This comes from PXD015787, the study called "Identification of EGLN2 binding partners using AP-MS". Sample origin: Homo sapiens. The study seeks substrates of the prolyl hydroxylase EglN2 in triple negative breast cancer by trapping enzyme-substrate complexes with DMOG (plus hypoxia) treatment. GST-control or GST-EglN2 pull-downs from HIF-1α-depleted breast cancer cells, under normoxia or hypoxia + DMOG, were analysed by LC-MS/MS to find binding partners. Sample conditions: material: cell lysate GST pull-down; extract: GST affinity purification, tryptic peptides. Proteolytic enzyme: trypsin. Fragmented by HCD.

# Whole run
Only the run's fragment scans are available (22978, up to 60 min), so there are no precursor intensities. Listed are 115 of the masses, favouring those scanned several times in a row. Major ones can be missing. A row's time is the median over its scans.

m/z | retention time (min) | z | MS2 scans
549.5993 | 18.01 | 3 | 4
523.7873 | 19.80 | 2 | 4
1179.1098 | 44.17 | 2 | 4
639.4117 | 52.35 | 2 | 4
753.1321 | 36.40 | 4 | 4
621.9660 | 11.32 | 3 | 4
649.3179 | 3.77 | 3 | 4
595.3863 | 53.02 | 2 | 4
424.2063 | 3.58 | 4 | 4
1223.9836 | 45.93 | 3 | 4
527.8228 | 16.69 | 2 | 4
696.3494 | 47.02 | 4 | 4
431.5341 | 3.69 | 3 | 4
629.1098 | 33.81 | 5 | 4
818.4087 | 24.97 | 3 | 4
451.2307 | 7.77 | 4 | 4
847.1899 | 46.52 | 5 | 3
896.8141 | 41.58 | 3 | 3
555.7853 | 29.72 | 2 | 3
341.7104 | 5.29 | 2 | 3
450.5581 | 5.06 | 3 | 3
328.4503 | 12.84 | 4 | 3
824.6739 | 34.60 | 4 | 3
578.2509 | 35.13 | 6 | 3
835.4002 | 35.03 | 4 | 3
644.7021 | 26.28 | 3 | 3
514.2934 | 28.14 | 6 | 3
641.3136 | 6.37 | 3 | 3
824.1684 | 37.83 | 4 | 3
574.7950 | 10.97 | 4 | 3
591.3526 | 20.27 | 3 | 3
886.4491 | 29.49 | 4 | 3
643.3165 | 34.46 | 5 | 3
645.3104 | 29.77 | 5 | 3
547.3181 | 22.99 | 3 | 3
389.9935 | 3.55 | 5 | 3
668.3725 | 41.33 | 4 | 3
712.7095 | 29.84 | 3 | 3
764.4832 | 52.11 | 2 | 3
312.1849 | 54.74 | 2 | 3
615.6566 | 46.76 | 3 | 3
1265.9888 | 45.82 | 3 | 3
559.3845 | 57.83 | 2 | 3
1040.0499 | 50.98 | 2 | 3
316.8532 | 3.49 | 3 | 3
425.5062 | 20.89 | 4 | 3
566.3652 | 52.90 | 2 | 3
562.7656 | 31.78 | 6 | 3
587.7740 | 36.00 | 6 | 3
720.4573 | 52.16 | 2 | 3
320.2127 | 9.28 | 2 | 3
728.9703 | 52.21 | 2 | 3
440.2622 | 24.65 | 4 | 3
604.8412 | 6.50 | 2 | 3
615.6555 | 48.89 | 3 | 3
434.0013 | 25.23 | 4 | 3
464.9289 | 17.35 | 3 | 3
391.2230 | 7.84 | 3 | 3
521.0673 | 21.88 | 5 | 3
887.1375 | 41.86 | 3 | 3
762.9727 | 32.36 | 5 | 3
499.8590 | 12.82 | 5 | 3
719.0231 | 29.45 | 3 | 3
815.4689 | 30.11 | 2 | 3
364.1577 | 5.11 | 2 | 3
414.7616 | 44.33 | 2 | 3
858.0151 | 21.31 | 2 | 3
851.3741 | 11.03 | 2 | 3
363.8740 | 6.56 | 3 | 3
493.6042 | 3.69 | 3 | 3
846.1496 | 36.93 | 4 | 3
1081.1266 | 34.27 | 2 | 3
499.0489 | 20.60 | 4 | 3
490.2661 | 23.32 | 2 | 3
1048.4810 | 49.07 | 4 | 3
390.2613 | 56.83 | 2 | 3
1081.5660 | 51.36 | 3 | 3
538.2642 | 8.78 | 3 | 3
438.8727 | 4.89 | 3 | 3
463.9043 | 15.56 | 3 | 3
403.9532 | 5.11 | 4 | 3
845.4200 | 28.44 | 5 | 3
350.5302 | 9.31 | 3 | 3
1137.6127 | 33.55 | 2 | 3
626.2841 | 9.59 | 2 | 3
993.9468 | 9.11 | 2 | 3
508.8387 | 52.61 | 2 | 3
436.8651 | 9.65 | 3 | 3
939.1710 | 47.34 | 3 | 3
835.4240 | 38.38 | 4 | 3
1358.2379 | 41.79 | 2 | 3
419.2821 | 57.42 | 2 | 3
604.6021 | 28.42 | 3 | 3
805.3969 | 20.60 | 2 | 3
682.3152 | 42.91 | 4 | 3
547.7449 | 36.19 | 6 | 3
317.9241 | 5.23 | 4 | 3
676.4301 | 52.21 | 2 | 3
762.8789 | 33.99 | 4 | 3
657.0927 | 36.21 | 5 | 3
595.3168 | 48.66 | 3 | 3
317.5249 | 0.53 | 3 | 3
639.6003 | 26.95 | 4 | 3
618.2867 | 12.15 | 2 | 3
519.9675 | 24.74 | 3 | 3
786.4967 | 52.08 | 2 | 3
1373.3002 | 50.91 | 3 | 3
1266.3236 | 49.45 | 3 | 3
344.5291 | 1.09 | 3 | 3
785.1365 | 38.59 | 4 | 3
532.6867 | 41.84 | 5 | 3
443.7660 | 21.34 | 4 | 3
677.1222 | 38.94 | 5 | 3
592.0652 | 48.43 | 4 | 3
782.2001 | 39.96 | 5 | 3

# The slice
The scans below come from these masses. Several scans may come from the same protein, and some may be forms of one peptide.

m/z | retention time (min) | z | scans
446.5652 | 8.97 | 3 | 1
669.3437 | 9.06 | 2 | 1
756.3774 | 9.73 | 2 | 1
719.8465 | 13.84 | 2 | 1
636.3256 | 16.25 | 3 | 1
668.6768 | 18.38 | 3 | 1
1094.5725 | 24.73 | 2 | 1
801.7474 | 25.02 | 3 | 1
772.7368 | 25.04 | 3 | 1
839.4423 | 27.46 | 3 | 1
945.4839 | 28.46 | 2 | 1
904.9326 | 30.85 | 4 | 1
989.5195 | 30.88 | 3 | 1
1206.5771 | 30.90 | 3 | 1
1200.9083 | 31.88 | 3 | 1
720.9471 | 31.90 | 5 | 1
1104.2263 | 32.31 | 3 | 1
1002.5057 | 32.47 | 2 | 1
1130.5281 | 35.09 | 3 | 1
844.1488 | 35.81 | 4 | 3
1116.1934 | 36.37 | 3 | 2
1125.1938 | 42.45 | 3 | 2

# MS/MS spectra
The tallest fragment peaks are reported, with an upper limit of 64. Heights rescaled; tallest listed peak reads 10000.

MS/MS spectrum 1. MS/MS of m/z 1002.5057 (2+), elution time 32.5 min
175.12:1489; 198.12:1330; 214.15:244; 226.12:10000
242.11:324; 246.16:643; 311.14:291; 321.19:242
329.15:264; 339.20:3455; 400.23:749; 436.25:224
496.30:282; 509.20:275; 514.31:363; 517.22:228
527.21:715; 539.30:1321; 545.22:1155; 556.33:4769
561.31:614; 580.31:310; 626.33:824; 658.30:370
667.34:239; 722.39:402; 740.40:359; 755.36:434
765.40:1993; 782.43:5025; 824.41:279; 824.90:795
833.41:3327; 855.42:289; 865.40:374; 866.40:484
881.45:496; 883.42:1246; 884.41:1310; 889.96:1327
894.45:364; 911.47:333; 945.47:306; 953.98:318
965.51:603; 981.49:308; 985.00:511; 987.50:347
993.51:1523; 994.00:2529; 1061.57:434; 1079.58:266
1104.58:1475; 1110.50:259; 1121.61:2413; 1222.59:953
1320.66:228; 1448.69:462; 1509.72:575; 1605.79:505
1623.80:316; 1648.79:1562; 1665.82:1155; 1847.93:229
Proposed sequence: PQLPGSSSEPLEPEPGRAR (strong)
Protein: Prolyl hydroxylase EGLN2 (EGLN2, Q96KS0)
Marked peaks:
175.12: y1
198.12: a2
226.12: b2
242.11: internal-PGS
246.16: y2
321.19: b3-H2O
329.15: internal-PGSS
339.20: b3
436.25: b4
539.30: y5-NH3
545.22: internal-PGSSSE
556.33: y5
561.31: y10++
580.31: b6
667.34: b7
765.40: y7-NH3
782.43: y7
824.41: y16-H2O++
824.90: y16-NH3++
833.41: y16++
855.42: a9
865.40: b9-H2O
866.40: b9-NH3
881.45: y17-NH3++
883.42: b9
889.96: y17++
894.45: y8-NH3
911.47: y8
945.47: y18-NH3++
953.98: y18++
993.51: p-H2O++
994.00: p-NH3++
1104.58: y10-NH3
1121.61: y10
1222.59: b12
1320.66: y12-NH3
1448.69: b14
1648.79: y16-NH3
1665.82: y16

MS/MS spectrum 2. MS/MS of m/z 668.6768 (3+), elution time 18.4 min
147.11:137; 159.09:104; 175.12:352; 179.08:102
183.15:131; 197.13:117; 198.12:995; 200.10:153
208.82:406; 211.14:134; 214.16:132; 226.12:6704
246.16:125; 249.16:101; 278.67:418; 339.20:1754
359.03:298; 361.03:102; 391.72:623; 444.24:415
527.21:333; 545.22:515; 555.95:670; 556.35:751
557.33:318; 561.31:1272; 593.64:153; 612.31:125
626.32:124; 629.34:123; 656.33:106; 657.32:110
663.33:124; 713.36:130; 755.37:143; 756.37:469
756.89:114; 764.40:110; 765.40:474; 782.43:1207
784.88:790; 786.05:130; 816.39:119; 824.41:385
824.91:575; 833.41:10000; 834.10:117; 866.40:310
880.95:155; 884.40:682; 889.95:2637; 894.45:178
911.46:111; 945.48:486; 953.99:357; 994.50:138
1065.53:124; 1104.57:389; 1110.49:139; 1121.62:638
The same neutral mass as scan 1, in a different charge state, but 14 min earlier. The peaks in common include scan 1's y2, y7, y8, y10, y10++, y16++, y17++ and y18++.
Proposed sequence: PQLPGSSSEPLEPEPGRAR (very strong)
Protein: Prolyl hydroxylase EGLN2 (EGLN2, Q96KS0)
Marked peaks:
175.12: y1
183.15: internal-LP-CO
198.12: a2
211.14: internal-LP
226.12: b2
246.16: y2
278.67: y5++
339.20: b3
391.72: y7++
545.22: internal-PGSSSE
555.95: y16+++
561.31: y10++
593.64: y17+++
756.37: y14++
765.40: y7-NH3
782.43: y7
784.88: y15++
824.41: y16-H2O++
824.91: y16-NH3++
833.41: y16++
866.40: b9-NH3
880.95: y17-H2O++
889.95: y17++
894.45: y8-NH3
911.46: y8
945.48: y18-NH3++
953.99: y18++
1104.57: y10-NH3
1121.62: y10

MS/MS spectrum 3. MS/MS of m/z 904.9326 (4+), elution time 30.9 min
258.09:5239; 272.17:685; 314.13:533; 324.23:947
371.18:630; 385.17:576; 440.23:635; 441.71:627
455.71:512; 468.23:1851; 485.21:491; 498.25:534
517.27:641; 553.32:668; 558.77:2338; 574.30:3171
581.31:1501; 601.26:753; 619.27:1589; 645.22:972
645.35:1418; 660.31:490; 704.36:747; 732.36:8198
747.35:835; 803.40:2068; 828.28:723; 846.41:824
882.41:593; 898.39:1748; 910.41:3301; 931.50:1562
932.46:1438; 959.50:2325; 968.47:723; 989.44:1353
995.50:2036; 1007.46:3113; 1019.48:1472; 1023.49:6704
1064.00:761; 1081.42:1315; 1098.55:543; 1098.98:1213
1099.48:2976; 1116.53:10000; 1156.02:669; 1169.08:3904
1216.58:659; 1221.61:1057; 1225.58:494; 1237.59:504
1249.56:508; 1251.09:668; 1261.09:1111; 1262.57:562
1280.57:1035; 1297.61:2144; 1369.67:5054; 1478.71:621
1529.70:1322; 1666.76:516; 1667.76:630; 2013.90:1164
Proposed sequence: ARM(ox)GVESYLPC(cam)PLLPSYHC(cam)PGVPSEASAGSGTPR (very strong)
Protein: Prolyl hydroxylase EGLN2 (EGLN2, Q96KS0)
Marked peaks:
258.09: internal-PC(cam)
272.17: y2
314.13: internal-PSE
324.23: internal-PLL
371.18: internal-LPC(cam)
385.17: internal-PSEA
455.71: b8++
468.23: internal-LPC(cam)P
485.21: internal-PSYH
517.27: y5
558.77: y12++
574.30: y6
581.31: internal-PC(cam)PLL
660.31: b6
732.36: y8
747.35: b7
803.40: y9
846.41: b8-CH4SO
882.41: a8
910.41: b8
959.50: b9-CH4SO
995.50: a9
1007.46: y20++
1019.48: y11
1023.49: b9
1064.00: y21++
1116.53: y12
1169.08: y23++
1216.58: b11-CH4SO
1251.09: b22++
1262.57: b11-H2O
1280.57: b11
1297.61: y25++
1369.67: y15
1529.70: y16
1666.76: y17
1667.76: y17 13C
2013.90: y20

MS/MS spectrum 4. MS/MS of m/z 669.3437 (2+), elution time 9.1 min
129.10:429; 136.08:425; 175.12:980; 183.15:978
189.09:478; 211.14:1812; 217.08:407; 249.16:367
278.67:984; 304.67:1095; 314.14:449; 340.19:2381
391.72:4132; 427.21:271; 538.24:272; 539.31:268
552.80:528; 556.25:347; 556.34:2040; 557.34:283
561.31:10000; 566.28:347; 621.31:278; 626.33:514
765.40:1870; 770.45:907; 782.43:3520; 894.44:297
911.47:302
Against scan 1, this peptide measures about 666.32 Da lighter. The peaks in common include that scan's y1, y5, y7, y8 and y10++.
Proposed sequence: SEPLEPEPGRAR (very strong)
Protein: Prolyl hydroxylase EGLN2 (EGLN2, Q96KS0)
Marked peaks:
175.12: y1
183.15: internal-PL-CO
189.09: a2
211.14: internal-PL
217.08: b2
314.14: b3
340.19: internal-EPL
391.72: y7++
427.21: b4
538.24: b5-H2O
539.31: y5-NH3
552.80: y10-NH3++
556.34: y5
561.31: y10++
566.28: internal-PLEPE
765.40: y7-NH3
782.43: y7
894.44: y8-NH3
911.47: y8

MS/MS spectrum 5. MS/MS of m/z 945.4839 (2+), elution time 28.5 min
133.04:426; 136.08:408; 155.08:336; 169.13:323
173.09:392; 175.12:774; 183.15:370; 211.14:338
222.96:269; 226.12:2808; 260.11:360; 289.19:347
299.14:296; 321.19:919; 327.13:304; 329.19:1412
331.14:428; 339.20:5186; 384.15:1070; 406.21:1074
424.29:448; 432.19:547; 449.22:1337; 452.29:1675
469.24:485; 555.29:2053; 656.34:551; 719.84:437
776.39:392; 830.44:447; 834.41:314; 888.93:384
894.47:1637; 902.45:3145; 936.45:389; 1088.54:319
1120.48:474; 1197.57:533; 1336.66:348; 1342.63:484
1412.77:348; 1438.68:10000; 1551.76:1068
Proposed sequence: LPQLPGSSSEPLEPEPGR (very strong)
Protein: Prolyl hydroxylase EGLN2 (EGLN2, Q96KS0)
Marked peaks:
155.08: internal-PG
175.12: y1
183.15: a2
211.14: b2
226.12: internal-PQ
321.19: b3-H2O
329.19: y3
339.20: b3
424.29: a4
452.29: b4
555.29: y5
719.84: y14++
776.39: y15++
888.93: y17++
894.47: y8
1197.57: y11
1438.68: y14
1551.76: y15

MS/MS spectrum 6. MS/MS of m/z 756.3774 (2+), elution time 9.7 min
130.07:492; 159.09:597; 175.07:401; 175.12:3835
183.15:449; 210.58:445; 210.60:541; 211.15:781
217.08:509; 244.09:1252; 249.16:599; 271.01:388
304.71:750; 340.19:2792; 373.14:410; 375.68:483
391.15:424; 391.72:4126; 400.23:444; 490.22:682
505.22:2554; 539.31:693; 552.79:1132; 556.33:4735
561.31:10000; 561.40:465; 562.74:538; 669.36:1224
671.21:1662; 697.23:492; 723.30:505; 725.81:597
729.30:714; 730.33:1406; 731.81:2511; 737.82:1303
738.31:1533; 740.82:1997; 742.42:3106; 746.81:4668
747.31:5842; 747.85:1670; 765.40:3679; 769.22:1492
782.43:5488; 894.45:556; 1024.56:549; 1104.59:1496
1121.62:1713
Against scan 4, this peptide measures about 174.07 Da heavier. The peaks in common include that scan's y1, y5, y7, y7++ and y10++. Moved by the same mass: that scan's b2 to 391.15 (b4 here).
Proposed sequence: SSSEPLEPEPGRAR (strong)
Protein: Prolyl hydroxylase EGLN2 (EGLN2, Q96KS0)
Marked peaks:
175.07: b2
175.12: y1
183.15: internal-PL-CO
211.15: internal-PL
217.08: internal-SE
244.09: b3-H2O
340.19: internal-EPL
373.14: b4-H2O
391.15: b4
391.72: y7++
539.31: y5-NH3
552.79: y10-NH3++
556.33: y5
561.31: y10++
730.33: b7
765.40: y7-NH3
782.43: y7
894.45: y8-NH3
1024.56: y9
1104.59: y10-NH3
1121.62: y10

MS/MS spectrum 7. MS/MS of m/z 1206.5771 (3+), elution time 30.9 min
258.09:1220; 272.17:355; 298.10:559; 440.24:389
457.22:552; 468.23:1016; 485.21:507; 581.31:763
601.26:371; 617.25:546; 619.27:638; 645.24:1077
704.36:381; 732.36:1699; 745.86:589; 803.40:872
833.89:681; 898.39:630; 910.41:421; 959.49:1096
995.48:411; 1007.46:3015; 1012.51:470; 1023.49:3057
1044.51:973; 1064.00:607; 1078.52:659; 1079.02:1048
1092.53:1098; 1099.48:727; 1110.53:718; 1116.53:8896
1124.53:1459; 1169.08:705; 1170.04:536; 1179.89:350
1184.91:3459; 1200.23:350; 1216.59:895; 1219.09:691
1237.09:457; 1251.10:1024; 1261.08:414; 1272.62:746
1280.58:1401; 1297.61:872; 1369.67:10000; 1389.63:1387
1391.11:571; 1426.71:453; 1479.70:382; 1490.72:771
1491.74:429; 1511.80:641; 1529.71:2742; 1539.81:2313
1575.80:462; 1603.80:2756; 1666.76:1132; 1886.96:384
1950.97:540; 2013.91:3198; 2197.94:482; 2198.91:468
Proposed sequence: ARM(ox)GVESYLPC(cam)PLLPSYHC(cam)PGVPSEASAGSGTPR with an M+1 precursor (strong)
Protein: Prolyl hydroxylase EGLN2 (EGLN2, Q96KS0)
Marked peaks:
258.09: internal-PC(cam)
272.17: y2
298.10: internal-HC(cam)
468.23: internal-LPC(cam)P
581.31: internal-PC(cam)PLL
732.36: y8
745.86: b13++
803.40: y9
833.89: y17++
910.41: b8
959.49: b9-CH4SO
1007.46: y20++
1023.49: b9
1044.51: b18++
1064.00: y21++
1116.53: y12
1124.53: b19++
1169.08: y23++
1184.91: p-CH4SO+++
1200.23: p-H2O+++
1216.59: b11-CH4SO
1251.10: b22++
1272.62: y14
1280.58: b11
1297.61: y25++
1369.67: y15
1490.72: b13
1529.71: y16
1539.81: b14-CH4SO
1575.80: a14
1603.80: b14
1666.76: y17
1886.96: b17-CH4SO
1950.97: b17
2013.91: y20

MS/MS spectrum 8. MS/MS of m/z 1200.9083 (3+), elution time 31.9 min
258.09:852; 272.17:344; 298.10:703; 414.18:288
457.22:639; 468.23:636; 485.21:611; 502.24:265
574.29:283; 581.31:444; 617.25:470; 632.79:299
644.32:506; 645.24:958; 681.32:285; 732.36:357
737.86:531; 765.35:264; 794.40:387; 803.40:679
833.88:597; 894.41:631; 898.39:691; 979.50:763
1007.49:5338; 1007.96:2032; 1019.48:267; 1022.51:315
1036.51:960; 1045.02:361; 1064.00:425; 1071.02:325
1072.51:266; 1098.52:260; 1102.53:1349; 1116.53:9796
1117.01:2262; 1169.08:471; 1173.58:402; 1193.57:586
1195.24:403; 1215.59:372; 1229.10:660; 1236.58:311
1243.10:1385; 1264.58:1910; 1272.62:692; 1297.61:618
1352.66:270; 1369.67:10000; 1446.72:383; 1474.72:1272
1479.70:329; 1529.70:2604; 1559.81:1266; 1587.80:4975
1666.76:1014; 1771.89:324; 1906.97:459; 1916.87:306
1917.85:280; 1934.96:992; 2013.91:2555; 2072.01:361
Relative to scan 3, the neutral mass is about 16.00 Da lighter. Recurring here: scan 3's y12, y15, y16, y17, y20, y21++, y23++ and y25++. Shifted by that mass, divided by the ion's charge: scan 3's b6 to 644.32, b8 to 894.41, b11 to 1264.58, b22++ to 1243.10.
Proposed sequence: ARMGVESYLPC(cam)PLLPSYHC(cam)PGVPSEASAGSGTPR (very strong)
Protein: Prolyl hydroxylase EGLN2 (EGLN2, Q96KS0)
Marked peaks:
258.09: internal-PC(cam)
272.17: y2
298.10: internal-HC(cam)
414.18: internal-C(cam)PGV
468.23: internal-LPC(cam)P
485.21: internal-PSYH
574.29: y6
581.31: internal-PC(cam)PLL
632.79: b11++
644.32: b6
645.24: internal-PSYHC(cam)
681.32: b12++
732.36: y8
737.86: b13++
765.35: y16++
794.40: b14++
803.40: y9
833.88: y17++
894.41: b8
1019.48: y11
1036.51: b18++
1064.00: y21++
1098.52: y12-H2O
1116.53: y12
1169.08: y23++
1193.57: b21++
1195.24: p-NH3+++
1215.59: y13
1236.58: a11
1243.10: b22++
1264.58: b11
1272.62: y14
1297.61: y25++
1369.67: y15
1446.72: a13
1474.72: b13
1529.70: y16
1559.81: a14
1587.80: b14
1666.76: y17
1771.89: b16
1906.97: a17
1934.96: b17
2013.91: y20
2072.01: b18

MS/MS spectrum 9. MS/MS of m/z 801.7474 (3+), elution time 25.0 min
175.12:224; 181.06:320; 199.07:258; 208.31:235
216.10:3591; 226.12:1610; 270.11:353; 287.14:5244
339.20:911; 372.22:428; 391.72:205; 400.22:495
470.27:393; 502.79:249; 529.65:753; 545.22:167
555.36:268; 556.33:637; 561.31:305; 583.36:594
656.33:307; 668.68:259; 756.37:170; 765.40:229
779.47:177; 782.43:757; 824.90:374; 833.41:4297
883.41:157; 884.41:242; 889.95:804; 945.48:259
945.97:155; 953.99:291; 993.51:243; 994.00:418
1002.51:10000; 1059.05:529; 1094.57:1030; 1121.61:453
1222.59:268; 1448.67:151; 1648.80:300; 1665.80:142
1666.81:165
Against scan 2, this peptide measures about 399.21 Da heavier. Shared peaks include that scan's y7, y7++, y10, y10++, y14++, y16++, y17++ and y18++.
Proposed sequence: SQALPQLPGSSSEPLEPEPGRAR (very strong)
Protein: Prolyl hydroxylase EGLN2 (EGLN2, Q96KS0)
Marked peaks:
175.12: y1
199.07: b2-NH3
216.10: b2
226.12: internal-PQ
270.11: b3-NH3
287.14: b3
339.20: internal-LPQ
372.22: a4
391.72: y7++
400.22: b4
545.22: internal-PGSSSE
556.33: y5
561.31: y10++
756.37: y14++
765.40: y7-NH3
782.43: y7
824.90: y16-NH3++
833.41: y16++
889.95: y17++
953.99: y18++
993.51: y19-H2O++
994.00: y19-NH3++
1002.51: y19++
1059.05: y20++
1094.57: y21++
1121.61: y10
1648.80: y16-NH3

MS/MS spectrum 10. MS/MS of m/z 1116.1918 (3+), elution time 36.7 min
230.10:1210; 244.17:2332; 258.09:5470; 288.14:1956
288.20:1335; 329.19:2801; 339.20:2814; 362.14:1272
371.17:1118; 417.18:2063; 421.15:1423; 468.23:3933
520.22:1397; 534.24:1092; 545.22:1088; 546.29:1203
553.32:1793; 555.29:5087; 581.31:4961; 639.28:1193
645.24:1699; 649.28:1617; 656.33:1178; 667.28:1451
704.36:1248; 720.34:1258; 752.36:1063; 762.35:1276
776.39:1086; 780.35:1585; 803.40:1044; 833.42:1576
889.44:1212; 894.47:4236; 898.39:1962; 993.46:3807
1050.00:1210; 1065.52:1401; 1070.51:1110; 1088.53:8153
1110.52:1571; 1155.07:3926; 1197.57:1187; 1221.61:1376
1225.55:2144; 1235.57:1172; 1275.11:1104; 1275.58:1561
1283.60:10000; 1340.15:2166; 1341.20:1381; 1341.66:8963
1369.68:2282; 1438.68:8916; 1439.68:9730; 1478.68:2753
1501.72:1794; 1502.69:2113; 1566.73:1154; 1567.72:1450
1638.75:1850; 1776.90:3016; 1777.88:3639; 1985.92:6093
Compared with scan 5, the neutral mass is about 1456.60 Da heavier. Shared peaks include that scan's y3, y5, y8, y11, y14 and y15++.
Proposed sequence: M(ox)DSPC(cam)QPQPLSQALPQ(deam)LPGSSSEPLEPEPGR (weak)
Protein: Prolyl hydroxylase EGLN2 (EGLN2, Q96KS0), if the peptide is right
Marked peaks:
329.19: y3
555.29: y5
776.39: y15++
889.44: y17++
894.47: y8
1110.52: p-NH3+++
1197.57: y11
1438.68: y14
1439.68: y14 13C
1777.88: y17

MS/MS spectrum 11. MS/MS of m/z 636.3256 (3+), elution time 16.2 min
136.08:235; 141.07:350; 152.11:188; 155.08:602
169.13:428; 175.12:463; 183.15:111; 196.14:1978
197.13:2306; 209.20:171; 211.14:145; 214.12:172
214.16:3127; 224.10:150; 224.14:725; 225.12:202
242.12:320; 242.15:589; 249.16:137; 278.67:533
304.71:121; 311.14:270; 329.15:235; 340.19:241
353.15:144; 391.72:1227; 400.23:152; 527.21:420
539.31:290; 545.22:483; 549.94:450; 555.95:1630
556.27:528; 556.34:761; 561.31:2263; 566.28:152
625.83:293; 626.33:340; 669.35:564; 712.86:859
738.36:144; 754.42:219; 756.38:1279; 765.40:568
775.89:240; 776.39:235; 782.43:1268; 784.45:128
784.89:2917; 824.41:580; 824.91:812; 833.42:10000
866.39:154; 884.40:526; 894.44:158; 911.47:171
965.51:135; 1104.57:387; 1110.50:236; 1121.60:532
Against scan 1, this peptide measures about 97.04 Da lighter. Recurring here: scan 1's y1, y5, y7, y8, y10, y10++ and y16++.
Proposed sequence: QLPGSSSEPLEPEPGRAR (very strong)
Protein: Prolyl hydroxylase EGLN2 (EGLN2, Q96KS0)
Marked peaks:
155.08: internal-PG
175.12: y1
183.15: internal-LP-CO
211.14: internal-LP
214.16: a2
224.14: b2-H2O
225.12: b2-NH3
242.15: b2
278.67: y5++
329.15: internal-PGSS
340.19: internal-EPL
391.72: y7++
539.31: y5-NH3
545.22: internal-PGSSSE
555.95: y16+++
556.34: y5
561.31: y10++
566.28: internal-PLEPE
625.83: y11++
626.33: y11++ 13C
669.35: y12++
712.86: y13++
756.38: y14++
765.40: y7-NH3
782.43: y7
784.89: y15++
824.41: y16-H2O++
824.91: y16-NH3++
833.42: y16++
866.39: b9-NH3
894.44: y8-NH3
911.47: y8
1104.57: y10-NH3
1121.60: y10

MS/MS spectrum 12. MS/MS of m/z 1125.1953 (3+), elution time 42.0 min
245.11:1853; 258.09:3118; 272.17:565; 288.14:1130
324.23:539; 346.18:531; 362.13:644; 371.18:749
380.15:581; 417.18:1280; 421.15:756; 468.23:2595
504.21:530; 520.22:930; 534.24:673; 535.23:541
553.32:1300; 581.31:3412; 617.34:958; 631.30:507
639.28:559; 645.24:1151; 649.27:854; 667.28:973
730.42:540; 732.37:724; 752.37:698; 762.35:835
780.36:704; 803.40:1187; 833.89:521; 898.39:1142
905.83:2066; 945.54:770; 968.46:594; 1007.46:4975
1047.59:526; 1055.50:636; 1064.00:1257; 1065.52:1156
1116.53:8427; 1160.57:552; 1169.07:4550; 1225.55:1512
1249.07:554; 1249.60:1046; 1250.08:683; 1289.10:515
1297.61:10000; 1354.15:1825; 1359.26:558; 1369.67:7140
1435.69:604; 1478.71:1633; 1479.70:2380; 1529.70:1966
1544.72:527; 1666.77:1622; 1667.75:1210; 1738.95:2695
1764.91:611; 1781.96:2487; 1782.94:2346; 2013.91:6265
Relative to scan 8, this peptide measures about 227.14 Da lighter. Recurring here: scan 8's y15, y16, y17, y17++, y20, y21++, y23++ and y25++. Shifted by that mass: that scan's b6 to 417.18 (b4 here), b8 to 667.28 (b6 here).
Proposed sequence: MGVESYLPC(cam)PLLPSYHC(cam)PGVPSEASAGSGTPR (very strong)
Protein: Prolyl hydroxylase EGLN2 (EGLN2, Q96KS0)
Marked peaks:
258.09: internal-PC(cam)
272.17: y2
288.14: b3
324.23: internal-PLL
362.13: internal-ESY-H2O
371.18: internal-LPC(cam)
380.15: internal-ESY
417.18: b4
468.23: internal-LPC(cam)P
504.21: b5
534.24: internal-YLPC(cam)
581.31: internal-PC(cam)PLL
639.28: a6
649.27: b6-H2O
667.28: b6
732.37: y8
752.37: a7
762.35: b7-H2O
780.36: b7
803.40: y9
833.89: y17++
1007.46: y20++
1055.50: y21-NH3++
1064.00: y21++
1116.53: y12
1160.57: y23-NH3++
1169.07: y23++
1249.07: y24++
1289.10: y25-NH3++
1297.61: y25++
1354.15: y26++
1369.67: y15
1435.69: y27++
1529.70: y16
1666.77: y17
2013.91: y20

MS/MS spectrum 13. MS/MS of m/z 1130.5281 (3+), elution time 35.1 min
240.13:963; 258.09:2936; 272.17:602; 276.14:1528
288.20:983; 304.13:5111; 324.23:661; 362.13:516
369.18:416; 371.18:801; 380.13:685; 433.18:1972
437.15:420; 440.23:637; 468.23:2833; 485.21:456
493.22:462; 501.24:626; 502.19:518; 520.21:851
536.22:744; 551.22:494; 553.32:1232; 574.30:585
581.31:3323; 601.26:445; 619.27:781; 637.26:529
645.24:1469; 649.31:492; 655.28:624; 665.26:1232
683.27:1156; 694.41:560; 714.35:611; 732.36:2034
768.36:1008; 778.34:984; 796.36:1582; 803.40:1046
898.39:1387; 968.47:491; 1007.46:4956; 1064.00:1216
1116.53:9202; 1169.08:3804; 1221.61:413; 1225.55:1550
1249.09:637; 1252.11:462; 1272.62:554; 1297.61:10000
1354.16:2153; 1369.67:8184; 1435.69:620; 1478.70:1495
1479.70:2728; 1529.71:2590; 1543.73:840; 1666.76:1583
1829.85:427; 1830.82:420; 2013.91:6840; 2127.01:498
Against scan 12, the neutral mass is about 16.00 Da heavier. Shared peaks include that scan's y20, y20++, y21++, y23++, y24++, y25++, y26++ and y27++. Shifted by that mass: scan 12's b3 to 304.13, b4 to 433.18, b5 to 520.21, b6 to 683.27, b7 to 796.36.
Proposed sequence: M(ox)GVESYLPC(cam)PLLPSYHC(cam)PGVPSEASAGSGTPR (very strong)
Protein: Prolyl hydroxylase EGLN2 (EGLN2, Q96KS0)
Marked peaks:
240.13: b3-CH4SO
258.09: internal-PC(cam)
272.17: y2
276.14: a3
304.13: b3
324.23: internal-PLL
369.18: b4-CH4SO
371.18: internal-LPC(cam)
433.18: b4
468.23: internal-LPC(cam)P
485.21: internal-PSYH
501.24: y11-H2O++
520.21: b5
574.30: y6
581.31: internal-PC(cam)PLL
619.27: b6-CH4SO
655.28: a6
665.26: b6-H2O
683.27: b6
714.35: y8-H2O
732.36: y8
768.36: a7
778.34: b7-H2O
796.36: b7
803.40: y9
1007.46: y20++
1064.00: y21++
1116.53: y12
1169.08: y23++
1249.09: y24++
1272.62: y14
1297.61: y25++
1354.16: y26++
1369.67: y15
1435.69: y27++
1529.71: y16
1543.73: y29++
1666.76: y17
1829.85: y18
2013.91: y20
2127.01: y21

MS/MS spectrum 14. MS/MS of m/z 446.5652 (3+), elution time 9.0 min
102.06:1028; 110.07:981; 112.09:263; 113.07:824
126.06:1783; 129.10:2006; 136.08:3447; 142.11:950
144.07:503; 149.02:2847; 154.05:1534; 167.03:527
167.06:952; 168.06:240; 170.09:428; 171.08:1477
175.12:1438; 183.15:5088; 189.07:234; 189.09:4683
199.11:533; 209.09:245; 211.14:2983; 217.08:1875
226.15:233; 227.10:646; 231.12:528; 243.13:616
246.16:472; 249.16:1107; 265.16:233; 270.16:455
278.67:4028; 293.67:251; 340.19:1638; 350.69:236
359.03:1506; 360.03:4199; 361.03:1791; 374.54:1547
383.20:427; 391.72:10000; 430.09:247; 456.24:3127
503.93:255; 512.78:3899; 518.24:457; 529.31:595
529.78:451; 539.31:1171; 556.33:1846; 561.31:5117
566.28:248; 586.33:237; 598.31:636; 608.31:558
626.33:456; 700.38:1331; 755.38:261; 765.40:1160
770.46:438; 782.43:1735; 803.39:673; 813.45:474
The same neutral mass as scan 4, at another charge and at about the same time. The peaks in common include that scan's b2, y1, y5, y7, y7++ and y10++.
Proposed sequence: SEPLEPEPGRAR (very strong)
Protein: Prolyl hydroxylase EGLN2 (EGLN2, Q96KS0)
Marked peaks:
102.06: immonium E
112.09: immonium R-NH3
175.12: y1
183.15: internal-PL-CO
189.09: a2
199.11: internal-EP-CO
209.09: internal-EP-H2O
211.14: internal-PL
217.08: b2
227.10: internal-EP
243.13: internal-LE
246.16: y2
270.16: y5-NH3++
278.67: y5++
340.19: internal-EPL
374.54: y10+++
383.20: y7-NH3++
391.72: y7++
456.24: y8++
512.78: y9++
539.31: y5-NH3
556.33: y5
561.31: y10++
566.28: internal-PLEPE
608.31: internal-PEPGRA
765.40: y7-NH3
782.43: y7

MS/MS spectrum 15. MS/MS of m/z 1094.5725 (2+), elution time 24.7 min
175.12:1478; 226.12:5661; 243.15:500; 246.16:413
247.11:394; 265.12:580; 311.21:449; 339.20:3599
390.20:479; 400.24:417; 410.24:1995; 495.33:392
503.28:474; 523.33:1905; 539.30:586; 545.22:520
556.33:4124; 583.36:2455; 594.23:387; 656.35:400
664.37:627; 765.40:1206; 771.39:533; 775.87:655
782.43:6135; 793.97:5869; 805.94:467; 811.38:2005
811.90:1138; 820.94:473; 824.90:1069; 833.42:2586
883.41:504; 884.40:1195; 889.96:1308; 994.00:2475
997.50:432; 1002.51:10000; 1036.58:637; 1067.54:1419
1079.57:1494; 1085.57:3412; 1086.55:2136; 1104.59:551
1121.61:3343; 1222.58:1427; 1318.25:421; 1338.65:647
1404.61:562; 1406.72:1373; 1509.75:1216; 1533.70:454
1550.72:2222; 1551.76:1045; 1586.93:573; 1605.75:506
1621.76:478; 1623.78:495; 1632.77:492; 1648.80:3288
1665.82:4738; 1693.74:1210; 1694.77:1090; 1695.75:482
Compared with scan 2, this peptide measures about 184.12 Da heavier. The peaks in common include scan 2's y1, y2, y7, y10, y16++ and y17++. Shifted by that mass: that scan's b2 to 410.24 (b4 here), b3 to 523.33 (b5 here).
Proposed sequence: ALPQLPGSSSEPLEPEPGRAR (strong)
Protein: Prolyl hydroxylase EGLN2 (EGLN2, Q96KS0)
Marked peaks:
175.12: y1
226.12: internal-PQ
246.16: y2
339.20: internal-LPQ
410.24: b4
495.33: a5
523.33: b5
539.30: y5-NH3
545.22: internal-PGSSSE
556.33: y5
765.40: y7-NH3
782.43: y7
824.90: y16-NH3++
833.42: y16++
889.96: y17++
994.00: y19-NH3++
1002.51: y19++
1067.54: b11
1085.57: p-H2O++
1104.59: y10-NH3
1121.61: y10
1406.72: b14
1551.76: y15-NH3
1648.80: y16-NH3
1665.82: y16

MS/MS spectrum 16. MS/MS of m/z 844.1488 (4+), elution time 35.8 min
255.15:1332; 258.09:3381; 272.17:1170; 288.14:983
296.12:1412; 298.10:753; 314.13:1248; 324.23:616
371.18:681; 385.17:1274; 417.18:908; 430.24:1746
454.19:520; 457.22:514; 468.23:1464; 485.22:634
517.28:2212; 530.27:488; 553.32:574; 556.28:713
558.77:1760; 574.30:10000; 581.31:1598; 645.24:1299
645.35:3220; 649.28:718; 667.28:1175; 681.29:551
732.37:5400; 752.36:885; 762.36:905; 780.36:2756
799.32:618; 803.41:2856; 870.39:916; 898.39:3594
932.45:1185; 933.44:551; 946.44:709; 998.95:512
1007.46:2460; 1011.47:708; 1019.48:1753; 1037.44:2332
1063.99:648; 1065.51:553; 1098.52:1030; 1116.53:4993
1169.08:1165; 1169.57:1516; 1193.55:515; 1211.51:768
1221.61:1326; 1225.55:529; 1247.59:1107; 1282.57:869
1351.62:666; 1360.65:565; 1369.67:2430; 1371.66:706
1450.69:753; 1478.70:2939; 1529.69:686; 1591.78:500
Same neutral mass as scan 12, in a different charge state, but 6 min earlier. The peaks in common include that scan's y8, y9, y12, y15, y16, y20++, y21++ and y23++.
Proposed sequence: MGVESYLPC(cam)PLLPSYHC(cam)PGVPSEASAGSGTPR (very strong)
Protein: Prolyl hydroxylase EGLN2 (EGLN2, Q96KS0)
Marked peaks:
255.15: y2-NH3
258.09: internal-PC(cam)
272.17: y2
288.14: b3
296.12: internal-PSE-H2O
298.10: internal-HC(cam)
314.13: internal-PSE
324.23: internal-PLL
371.18: internal-LPC(cam)
385.17: internal-PSEA
417.18: b4
430.24: y4
468.23: internal-LPC(cam)P
517.28: y5
556.28: y6-H2O
558.77: y12++
574.30: y6
581.31: internal-PC(cam)PLL
649.28: b6-H2O
667.28: b6
732.37: y8
752.36: a7
762.36: b7-H2O
780.36: b7
803.41: y9
932.45: y10
998.95: y20-NH3++
1007.46: y20++
1019.48: y11
1037.44: b9
1063.99: y21++
1098.52: y12-H2O
1116.53: y12
1169.08: y23++
1247.59: b11
1360.65: b12
1369.67: y15
1529.69: y16

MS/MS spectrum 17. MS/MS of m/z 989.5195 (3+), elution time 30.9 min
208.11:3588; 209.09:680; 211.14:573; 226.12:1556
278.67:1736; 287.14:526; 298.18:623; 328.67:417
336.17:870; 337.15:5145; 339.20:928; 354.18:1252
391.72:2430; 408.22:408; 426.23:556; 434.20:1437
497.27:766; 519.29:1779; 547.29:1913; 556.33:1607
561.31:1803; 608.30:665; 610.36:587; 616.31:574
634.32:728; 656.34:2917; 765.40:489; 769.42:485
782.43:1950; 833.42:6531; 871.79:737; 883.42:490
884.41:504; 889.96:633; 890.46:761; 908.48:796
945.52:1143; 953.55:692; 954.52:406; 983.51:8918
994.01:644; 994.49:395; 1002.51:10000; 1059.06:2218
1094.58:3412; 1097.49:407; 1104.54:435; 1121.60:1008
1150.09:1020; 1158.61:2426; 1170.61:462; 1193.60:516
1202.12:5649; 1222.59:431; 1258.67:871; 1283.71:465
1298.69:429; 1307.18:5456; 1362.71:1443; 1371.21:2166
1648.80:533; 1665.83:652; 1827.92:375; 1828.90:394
Against scan 9, this peptide measures about 563.32 Da heavier. Shared peaks include that scan's y7++, y10, y10++, y16++, y17++, y19++, y20++ and y21++.
Proposed sequence: QPQPLSQALPQLPGSSSEPLEPEPGRAR (strong)
Protein: Prolyl hydroxylase EGLN2 (EGLN2, Q96KS0)
Marked peaks:
208.11: b2-H2O
209.09: b2-NH3
211.14: internal-PL
226.12: b2
278.67: y5++
287.14: internal-SQA
298.18: internal-PLS
336.17: b3-H2O
337.15: b3-NH3
339.20: internal-QPL
354.18: b3
391.72: y7++
426.23: internal-QPLS
434.20: b4-NH3
497.27: internal-PLSQA
547.29: b5-NH3
556.33: y5
561.31: y10++
610.36: internal-PLSQAL
634.32: b6-NH3
765.40: y7-NH3
782.43: y7
833.42: y16++
871.79: y25+++
889.96: y17++
890.46: y17++ 13C
945.52: b9-H2O
983.51: p-H2O+++
994.01: y19-NH3++
1002.51: y19++
1059.06: y20++
1094.58: y21++
1121.60: y10
1150.09: y22-NH3++
1158.61: y22++
1170.61: b11-H2O
1193.60: y23-NH3++
1202.12: y23++
1258.67: y24++
1283.71: b12-H2O
1298.69: y25-NH3++
1307.18: y25++
1362.71: y26-NH3++
1371.21: y26++
1648.80: y16-NH3
1665.83: y16
1827.92: b18-H2O
1828.90: b18-NH3

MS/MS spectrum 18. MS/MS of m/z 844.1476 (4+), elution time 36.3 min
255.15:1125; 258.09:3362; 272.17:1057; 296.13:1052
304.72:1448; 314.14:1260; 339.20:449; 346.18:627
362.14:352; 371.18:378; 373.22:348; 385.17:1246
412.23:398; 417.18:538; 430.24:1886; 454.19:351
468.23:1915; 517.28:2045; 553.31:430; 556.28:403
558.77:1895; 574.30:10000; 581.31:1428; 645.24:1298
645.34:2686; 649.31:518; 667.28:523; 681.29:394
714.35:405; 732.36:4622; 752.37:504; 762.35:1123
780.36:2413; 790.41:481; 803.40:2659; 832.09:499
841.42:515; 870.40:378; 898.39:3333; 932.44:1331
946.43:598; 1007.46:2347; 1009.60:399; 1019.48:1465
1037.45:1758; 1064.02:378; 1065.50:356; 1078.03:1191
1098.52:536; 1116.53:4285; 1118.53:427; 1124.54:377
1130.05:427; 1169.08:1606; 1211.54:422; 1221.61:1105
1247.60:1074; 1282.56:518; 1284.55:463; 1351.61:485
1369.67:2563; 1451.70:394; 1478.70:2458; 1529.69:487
The same neutral mass as scan 12, at another charge, but 6 min earlier. Recurring here: that scan's y2, y8, y9, y12, y15, y16, y20++ and y23++.
Proposed sequence: MGVESYLPC(cam)PLLPSYHC(cam)PGVPSEASAGSGTPR (very strong)
Protein: Prolyl hydroxylase EGLN2 (EGLN2, Q96KS0)
Marked peaks:
255.15: y2-NH3
258.09: internal-PC(cam)
272.17: y2
296.13: internal-PSE-H2O
314.14: internal-PSE
371.18: internal-LPC(cam)
373.22: y3
385.17: internal-PSEA
412.23: y4-H2O
417.18: b4
430.24: y4
468.23: internal-LPC(cam)P
517.28: y5
556.28: y6-H2O
558.77: y12++
574.30: y6
581.31: internal-PC(cam)PLL
645.34: y7
667.28: b6
714.35: y8-H2O
732.36: y8
752.37: a7
762.35: b7-H2O
780.36: b7
803.40: y9
932.44: y10
1007.46: y20++
1019.48: y11
1037.45: b9
1098.52: y12-H2O
1116.53: y12
1169.08: y23++
1247.60: b11
1369.67: y15
1529.69: y16

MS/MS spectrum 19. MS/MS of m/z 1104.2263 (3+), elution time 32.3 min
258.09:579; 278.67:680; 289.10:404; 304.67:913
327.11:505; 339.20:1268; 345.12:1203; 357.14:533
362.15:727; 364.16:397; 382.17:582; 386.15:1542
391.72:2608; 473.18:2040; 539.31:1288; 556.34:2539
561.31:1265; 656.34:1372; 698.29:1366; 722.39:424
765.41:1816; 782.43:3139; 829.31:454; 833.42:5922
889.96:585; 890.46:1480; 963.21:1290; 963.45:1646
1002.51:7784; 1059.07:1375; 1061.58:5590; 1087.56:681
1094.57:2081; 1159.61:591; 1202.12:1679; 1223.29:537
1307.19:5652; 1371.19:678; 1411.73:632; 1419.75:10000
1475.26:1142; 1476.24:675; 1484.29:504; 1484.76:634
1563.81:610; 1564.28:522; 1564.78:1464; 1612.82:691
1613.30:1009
Relative to scan 17, the neutral mass is about 344.12 Da heavier. Shared peaks include scan 17's y16++, y17++, y19++, y20++, y21++, y23++, y25++ and y26++. Moved by the same mass: that scan's b3 to 698.29 (b6 here).
Proposed sequence: SPC(cam)QPQPLSQALPQLPGSSSEPLEPEPGRAR (strong)
Protein: Prolyl hydroxylase EGLN2 (EGLN2, Q96KS0)
Marked peaks:
258.09: internal-PC(cam)
278.67: y5++
289.10: internal-C(cam)Q
327.11: b3-H2O
339.20: internal-QPL
345.12: b3
386.15: internal-PC(cam)Q
391.72: y7++
473.18: b4
539.31: y5-NH3
556.34: y5
561.31: y10++
698.29: b6
765.41: y7-NH3
782.43: y7
833.42: y16++
889.96: y17++
1002.51: y19++
1059.07: y20++
1094.57: y21++
1202.12: y23++
1307.19: y25++
1371.19: y26++
1419.75: y27++
1475.26: y28-NH3++
1563.81: y29++

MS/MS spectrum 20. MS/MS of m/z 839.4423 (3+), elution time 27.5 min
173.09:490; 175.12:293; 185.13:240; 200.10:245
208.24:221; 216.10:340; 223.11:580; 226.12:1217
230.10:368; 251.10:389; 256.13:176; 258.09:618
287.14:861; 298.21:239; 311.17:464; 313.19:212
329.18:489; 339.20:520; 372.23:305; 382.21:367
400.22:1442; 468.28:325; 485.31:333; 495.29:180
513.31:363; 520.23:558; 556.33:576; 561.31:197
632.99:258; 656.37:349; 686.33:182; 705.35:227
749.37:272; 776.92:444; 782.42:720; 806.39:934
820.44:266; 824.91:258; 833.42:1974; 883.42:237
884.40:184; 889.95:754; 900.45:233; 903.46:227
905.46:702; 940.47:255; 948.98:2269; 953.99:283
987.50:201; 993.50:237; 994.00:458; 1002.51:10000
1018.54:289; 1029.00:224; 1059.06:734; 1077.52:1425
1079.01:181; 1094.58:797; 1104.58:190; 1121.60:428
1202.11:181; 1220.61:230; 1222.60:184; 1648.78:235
Compared with scan 9, this peptide measures about 113.08 Da heavier. The peaks in common include scan 9's y10, y10++, y16++, y17++, y18++, y19++, y20++ and y21++. Moved by the same mass: scan 9's b2 to 329.18 (b3 here), b3 to 400.22 (b4 here), b4 to 513.31 (b5 here).
Proposed sequence: LSQALPQLPGSSSEPLEPEPGRAR (strong)
Protein: Prolyl hydroxylase EGLN2 (EGLN2, Q96KS0)
Marked peaks:
175.12: y1
185.13: internal-AL
200.10: internal-QA
216.10: internal-SQ
226.12: internal-PQ
287.14: internal-SQA
311.17: b3-H2O
313.19: internal-QAL
329.18: b3
339.20: internal-LPQ
372.23: a4
382.21: b4-H2O
400.22: b4
485.31: a5
495.29: b5-H2O
513.31: b5
556.33: y5
561.31: y10++
782.42: y7
824.91: y16-NH3++
833.42: y16++
889.95: y17++
953.99: y18++
993.50: y19-H2O++
994.00: y19-NH3++
1002.51: y19++
1059.06: y20++
1094.58: y21++
1104.58: y10-NH3
1121.60: y10
1202.11: y23++
1648.78: y16-NH3

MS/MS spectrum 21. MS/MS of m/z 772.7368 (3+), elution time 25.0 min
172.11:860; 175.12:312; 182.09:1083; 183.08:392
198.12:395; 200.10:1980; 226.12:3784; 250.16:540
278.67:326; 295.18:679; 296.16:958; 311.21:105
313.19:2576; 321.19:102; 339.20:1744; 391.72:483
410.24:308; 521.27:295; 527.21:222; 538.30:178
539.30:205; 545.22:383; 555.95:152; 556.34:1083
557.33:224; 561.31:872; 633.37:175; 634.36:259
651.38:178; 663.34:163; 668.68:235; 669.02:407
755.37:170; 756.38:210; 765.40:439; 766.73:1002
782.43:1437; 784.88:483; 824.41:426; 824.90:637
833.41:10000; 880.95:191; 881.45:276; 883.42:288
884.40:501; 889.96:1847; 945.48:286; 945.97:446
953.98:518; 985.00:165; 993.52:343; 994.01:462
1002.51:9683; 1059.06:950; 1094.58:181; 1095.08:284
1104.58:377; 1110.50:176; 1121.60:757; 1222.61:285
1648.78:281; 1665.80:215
Relative to scan 9, this peptide measures about 87.03 Da lighter. Recurring here: scan 9's y10++, y14++, y16++, y17++, y18++, y19++, y20++ and y21++. Shifted by that mass: that scan's b3 to 200.10 (b2 here), b4 to 313.19 (b3 here).
Proposed sequence: QALPQLPGSSSEPLEPEPGRAR (very strong)
Protein: Prolyl hydroxylase EGLN2 (EGLN2, Q96KS0)
Marked peaks:
172.11: a2
175.12: y1
182.09: b2-H2O
183.08: b2-NH3
198.12: internal-PQ-CO
200.10: b2
226.12: internal-PQ
278.67: y5++
295.18: b3-H2O
296.16: b3-NH3
313.19: b3
339.20: internal-LPQ
391.72: y7++
410.24: b4
521.27: b5-NH3
538.30: b5
539.30: y5-NH3
545.22: internal-PGSSSE
556.34: y5
561.31: y10++
633.37: b6-H2O
634.36: b6-NH3
651.38: b6
663.34: internal-PLEPEP
668.68: y19+++
669.02: y19+++ 13C
756.38: y14++
765.40: y7-NH3
766.73: p-H2O+++
782.43: y7
784.88: y15++
824.41: y16-H2O++
824.90: y16-NH3++
833.41: y16++
880.95: y17-H2O++
881.45: y17-NH3++
889.96: y17++
945.48: y18-NH3++
945.97: y18-NH3++ 13C
953.98: y18++
993.52: y19-H2O++
994.01: y19-NH3++
1002.51: y19++
1059.06: y20++
1094.58: y21++
1095.08: y21++ 13C
1104.58: y10-NH3
1121.60: y10
1648.78: y16-NH3
1665.80: y16

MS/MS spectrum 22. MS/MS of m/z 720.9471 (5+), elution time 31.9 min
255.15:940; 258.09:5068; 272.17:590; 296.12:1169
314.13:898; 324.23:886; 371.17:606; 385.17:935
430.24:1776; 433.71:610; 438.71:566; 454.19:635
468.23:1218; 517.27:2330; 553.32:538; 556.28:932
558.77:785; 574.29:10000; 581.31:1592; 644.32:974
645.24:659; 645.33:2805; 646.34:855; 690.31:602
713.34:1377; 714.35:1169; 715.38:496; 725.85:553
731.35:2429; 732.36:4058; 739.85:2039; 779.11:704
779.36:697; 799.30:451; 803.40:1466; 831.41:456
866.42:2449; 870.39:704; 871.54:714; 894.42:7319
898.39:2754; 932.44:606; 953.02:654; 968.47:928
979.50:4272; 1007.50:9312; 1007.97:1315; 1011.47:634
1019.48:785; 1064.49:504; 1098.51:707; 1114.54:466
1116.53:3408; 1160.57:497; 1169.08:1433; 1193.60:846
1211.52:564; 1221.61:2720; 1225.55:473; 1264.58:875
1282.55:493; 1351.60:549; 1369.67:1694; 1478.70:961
Same neutral mass as scan 8, at another charge and at about the same time. Shared peaks include scan 8's y2, y6, y8, y9, y11, y12, y15 and y23++.
Proposed sequence: ARMGVESYLPC(cam)PLLPSYHC(cam)PGVPSEASAGSGTPR (strong)
Protein: Prolyl hydroxylase EGLN2 (EGLN2, Q96KS0)
Marked peaks:
255.15: y2-NH3
258.09: internal-PC(cam)
272.17: y2
324.23: internal-PLL
371.17: internal-LPC(cam)
385.17: internal-PSEA
430.24: y4
438.71: b8-H2O++
468.23: internal-LPC(cam)P
517.27: y5
556.28: y6-H2O
558.77: y12++
574.29: y6
581.31: internal-PC(cam)PLL
644.32: b6
645.24: internal-PSYHC(cam)
645.33: y7
713.34: b7-H2O
714.35: y8-H2O
731.35: b7
732.36: y8
803.40: y9
866.42: a8
894.42: b8
932.44: y10
979.50: a9
1007.50: b9
1019.48: y11
1098.51: y12-H2O
1116.53: y12
1160.57: y23-NH3++
1169.08: y23++
1264.58: b11
1369.67: y15
1478.70: b27++

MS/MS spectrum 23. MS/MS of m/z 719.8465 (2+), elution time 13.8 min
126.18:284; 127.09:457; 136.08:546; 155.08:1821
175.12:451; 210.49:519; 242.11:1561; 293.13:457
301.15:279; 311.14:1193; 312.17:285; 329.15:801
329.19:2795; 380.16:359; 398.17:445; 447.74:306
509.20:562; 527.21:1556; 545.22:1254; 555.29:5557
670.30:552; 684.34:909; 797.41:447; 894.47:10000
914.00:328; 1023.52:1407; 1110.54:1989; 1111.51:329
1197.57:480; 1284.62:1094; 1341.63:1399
Compared with scan 5, this peptide measures about 451.27 Da lighter. Recurring here: that scan's y1, y3, y5, y8 and y11.
Proposed sequence: PGSSSEPLEPEPGR (very strong)
Protein: Prolyl hydroxylase EGLN2 (EGLN2, Q96KS0)
Marked peaks:
127.09: a2
155.08: b2
175.12: y1
242.11: b3
301.15: a4
311.14: b4-H2O
312.17: y3-NH3
329.15: b4
329.19: y3
398.17: b5-H2O
447.74: y8++
527.21: b6-H2O
545.22: b6
555.29: y5
684.34: y6
797.41: y7
894.47: y8
1023.52: y9
1110.54: y10
1197.57: y11
1284.62: y12
1341.63: y13

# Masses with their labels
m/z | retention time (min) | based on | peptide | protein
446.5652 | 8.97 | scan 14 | SEPLEPEPGRAR | EGLN2
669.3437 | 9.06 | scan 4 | SEPLEPEPGRAR | EGLN2
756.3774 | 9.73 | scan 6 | SSSEPLEPEPGRAR | EGLN2
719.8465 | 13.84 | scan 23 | PGSSSEPLEPEPGR | EGLN2
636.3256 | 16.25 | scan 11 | QLPGSSSEPLEPEPGRAR | EGLN2
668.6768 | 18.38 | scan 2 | PQLPGSSSEPLEPEPGRAR | EGLN2
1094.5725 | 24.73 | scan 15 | ALPQLPGSSSEPLEPEPGRAR | EGLN2
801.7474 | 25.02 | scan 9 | SQALPQLPGSSSEPLEPEPGRAR | EGLN2
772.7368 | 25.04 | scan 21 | QALPQLPGSSSEPLEPEPGRAR | EGLN2
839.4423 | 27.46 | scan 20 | LSQALPQLPGSSSEPLEPEPGRAR | EGLN2
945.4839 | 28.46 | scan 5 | LPQLPGSSSEPLEPEPGR | EGLN2
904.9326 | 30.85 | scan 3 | ARM(ox)GVESYLPC(cam)PLLPSYHC(cam)PGVPSEASAGSGTPR | EGLN2
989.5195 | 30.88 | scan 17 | QPQPLSQALPQLPGSSSEPLEPEPGRAR | EGLN2
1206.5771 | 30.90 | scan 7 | ARM(ox)GVESYLPC(cam)PLLPSYHC(cam)PGVPSEASAGSGTPR with an M+1 precursor | EGLN2
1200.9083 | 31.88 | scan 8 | ARMGVESYLPC(cam)PLLPSYHC(cam)PGVPSEASAGSGTPR | EGLN2
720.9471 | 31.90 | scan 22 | ARMGVESYLPC(cam)PLLPSYHC(cam)PGVPSEASAGSGTPR | EGLN2
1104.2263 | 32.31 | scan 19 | SPC(cam)QPQPLSQALPQLPGSSSEPLEPEPGRAR | EGLN2
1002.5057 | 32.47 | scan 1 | PQLPGSSSEPLEPEPGRAR | EGLN2
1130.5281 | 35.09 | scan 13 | M(ox)GVESYLPC(cam)PLLPSYHC(cam)PGVPSEASAGSGTPR | EGLN2
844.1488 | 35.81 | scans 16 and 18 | MGVESYLPC(cam)PLLPSYHC(cam)PGVPSEASAGSGTPR | EGLN2
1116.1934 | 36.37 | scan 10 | M(ox)DSPC(cam)QPQPLSQALPQ(deam)LPGSSSEPLEPEPGR (uncertain) | EGLN2, if the peptide is right
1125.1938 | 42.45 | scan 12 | MGVESYLPC(cam)PLLPSYHC(cam)PGVPSEASAGSGTPR | EGLN2

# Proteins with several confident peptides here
- Scans 1, 2, 3, 4, 5, 6, 7, 8, 9, 11, 12, 13, 14, 15, 16, 17, 18, 19, 20, 21, 22 and 23: 14 peptides of Prolyl hydroxylase EGLN2 (EGLN2, Q96KS0). These scans cover residues 3-65 of its 407 residues. Scan 10 may belong here too.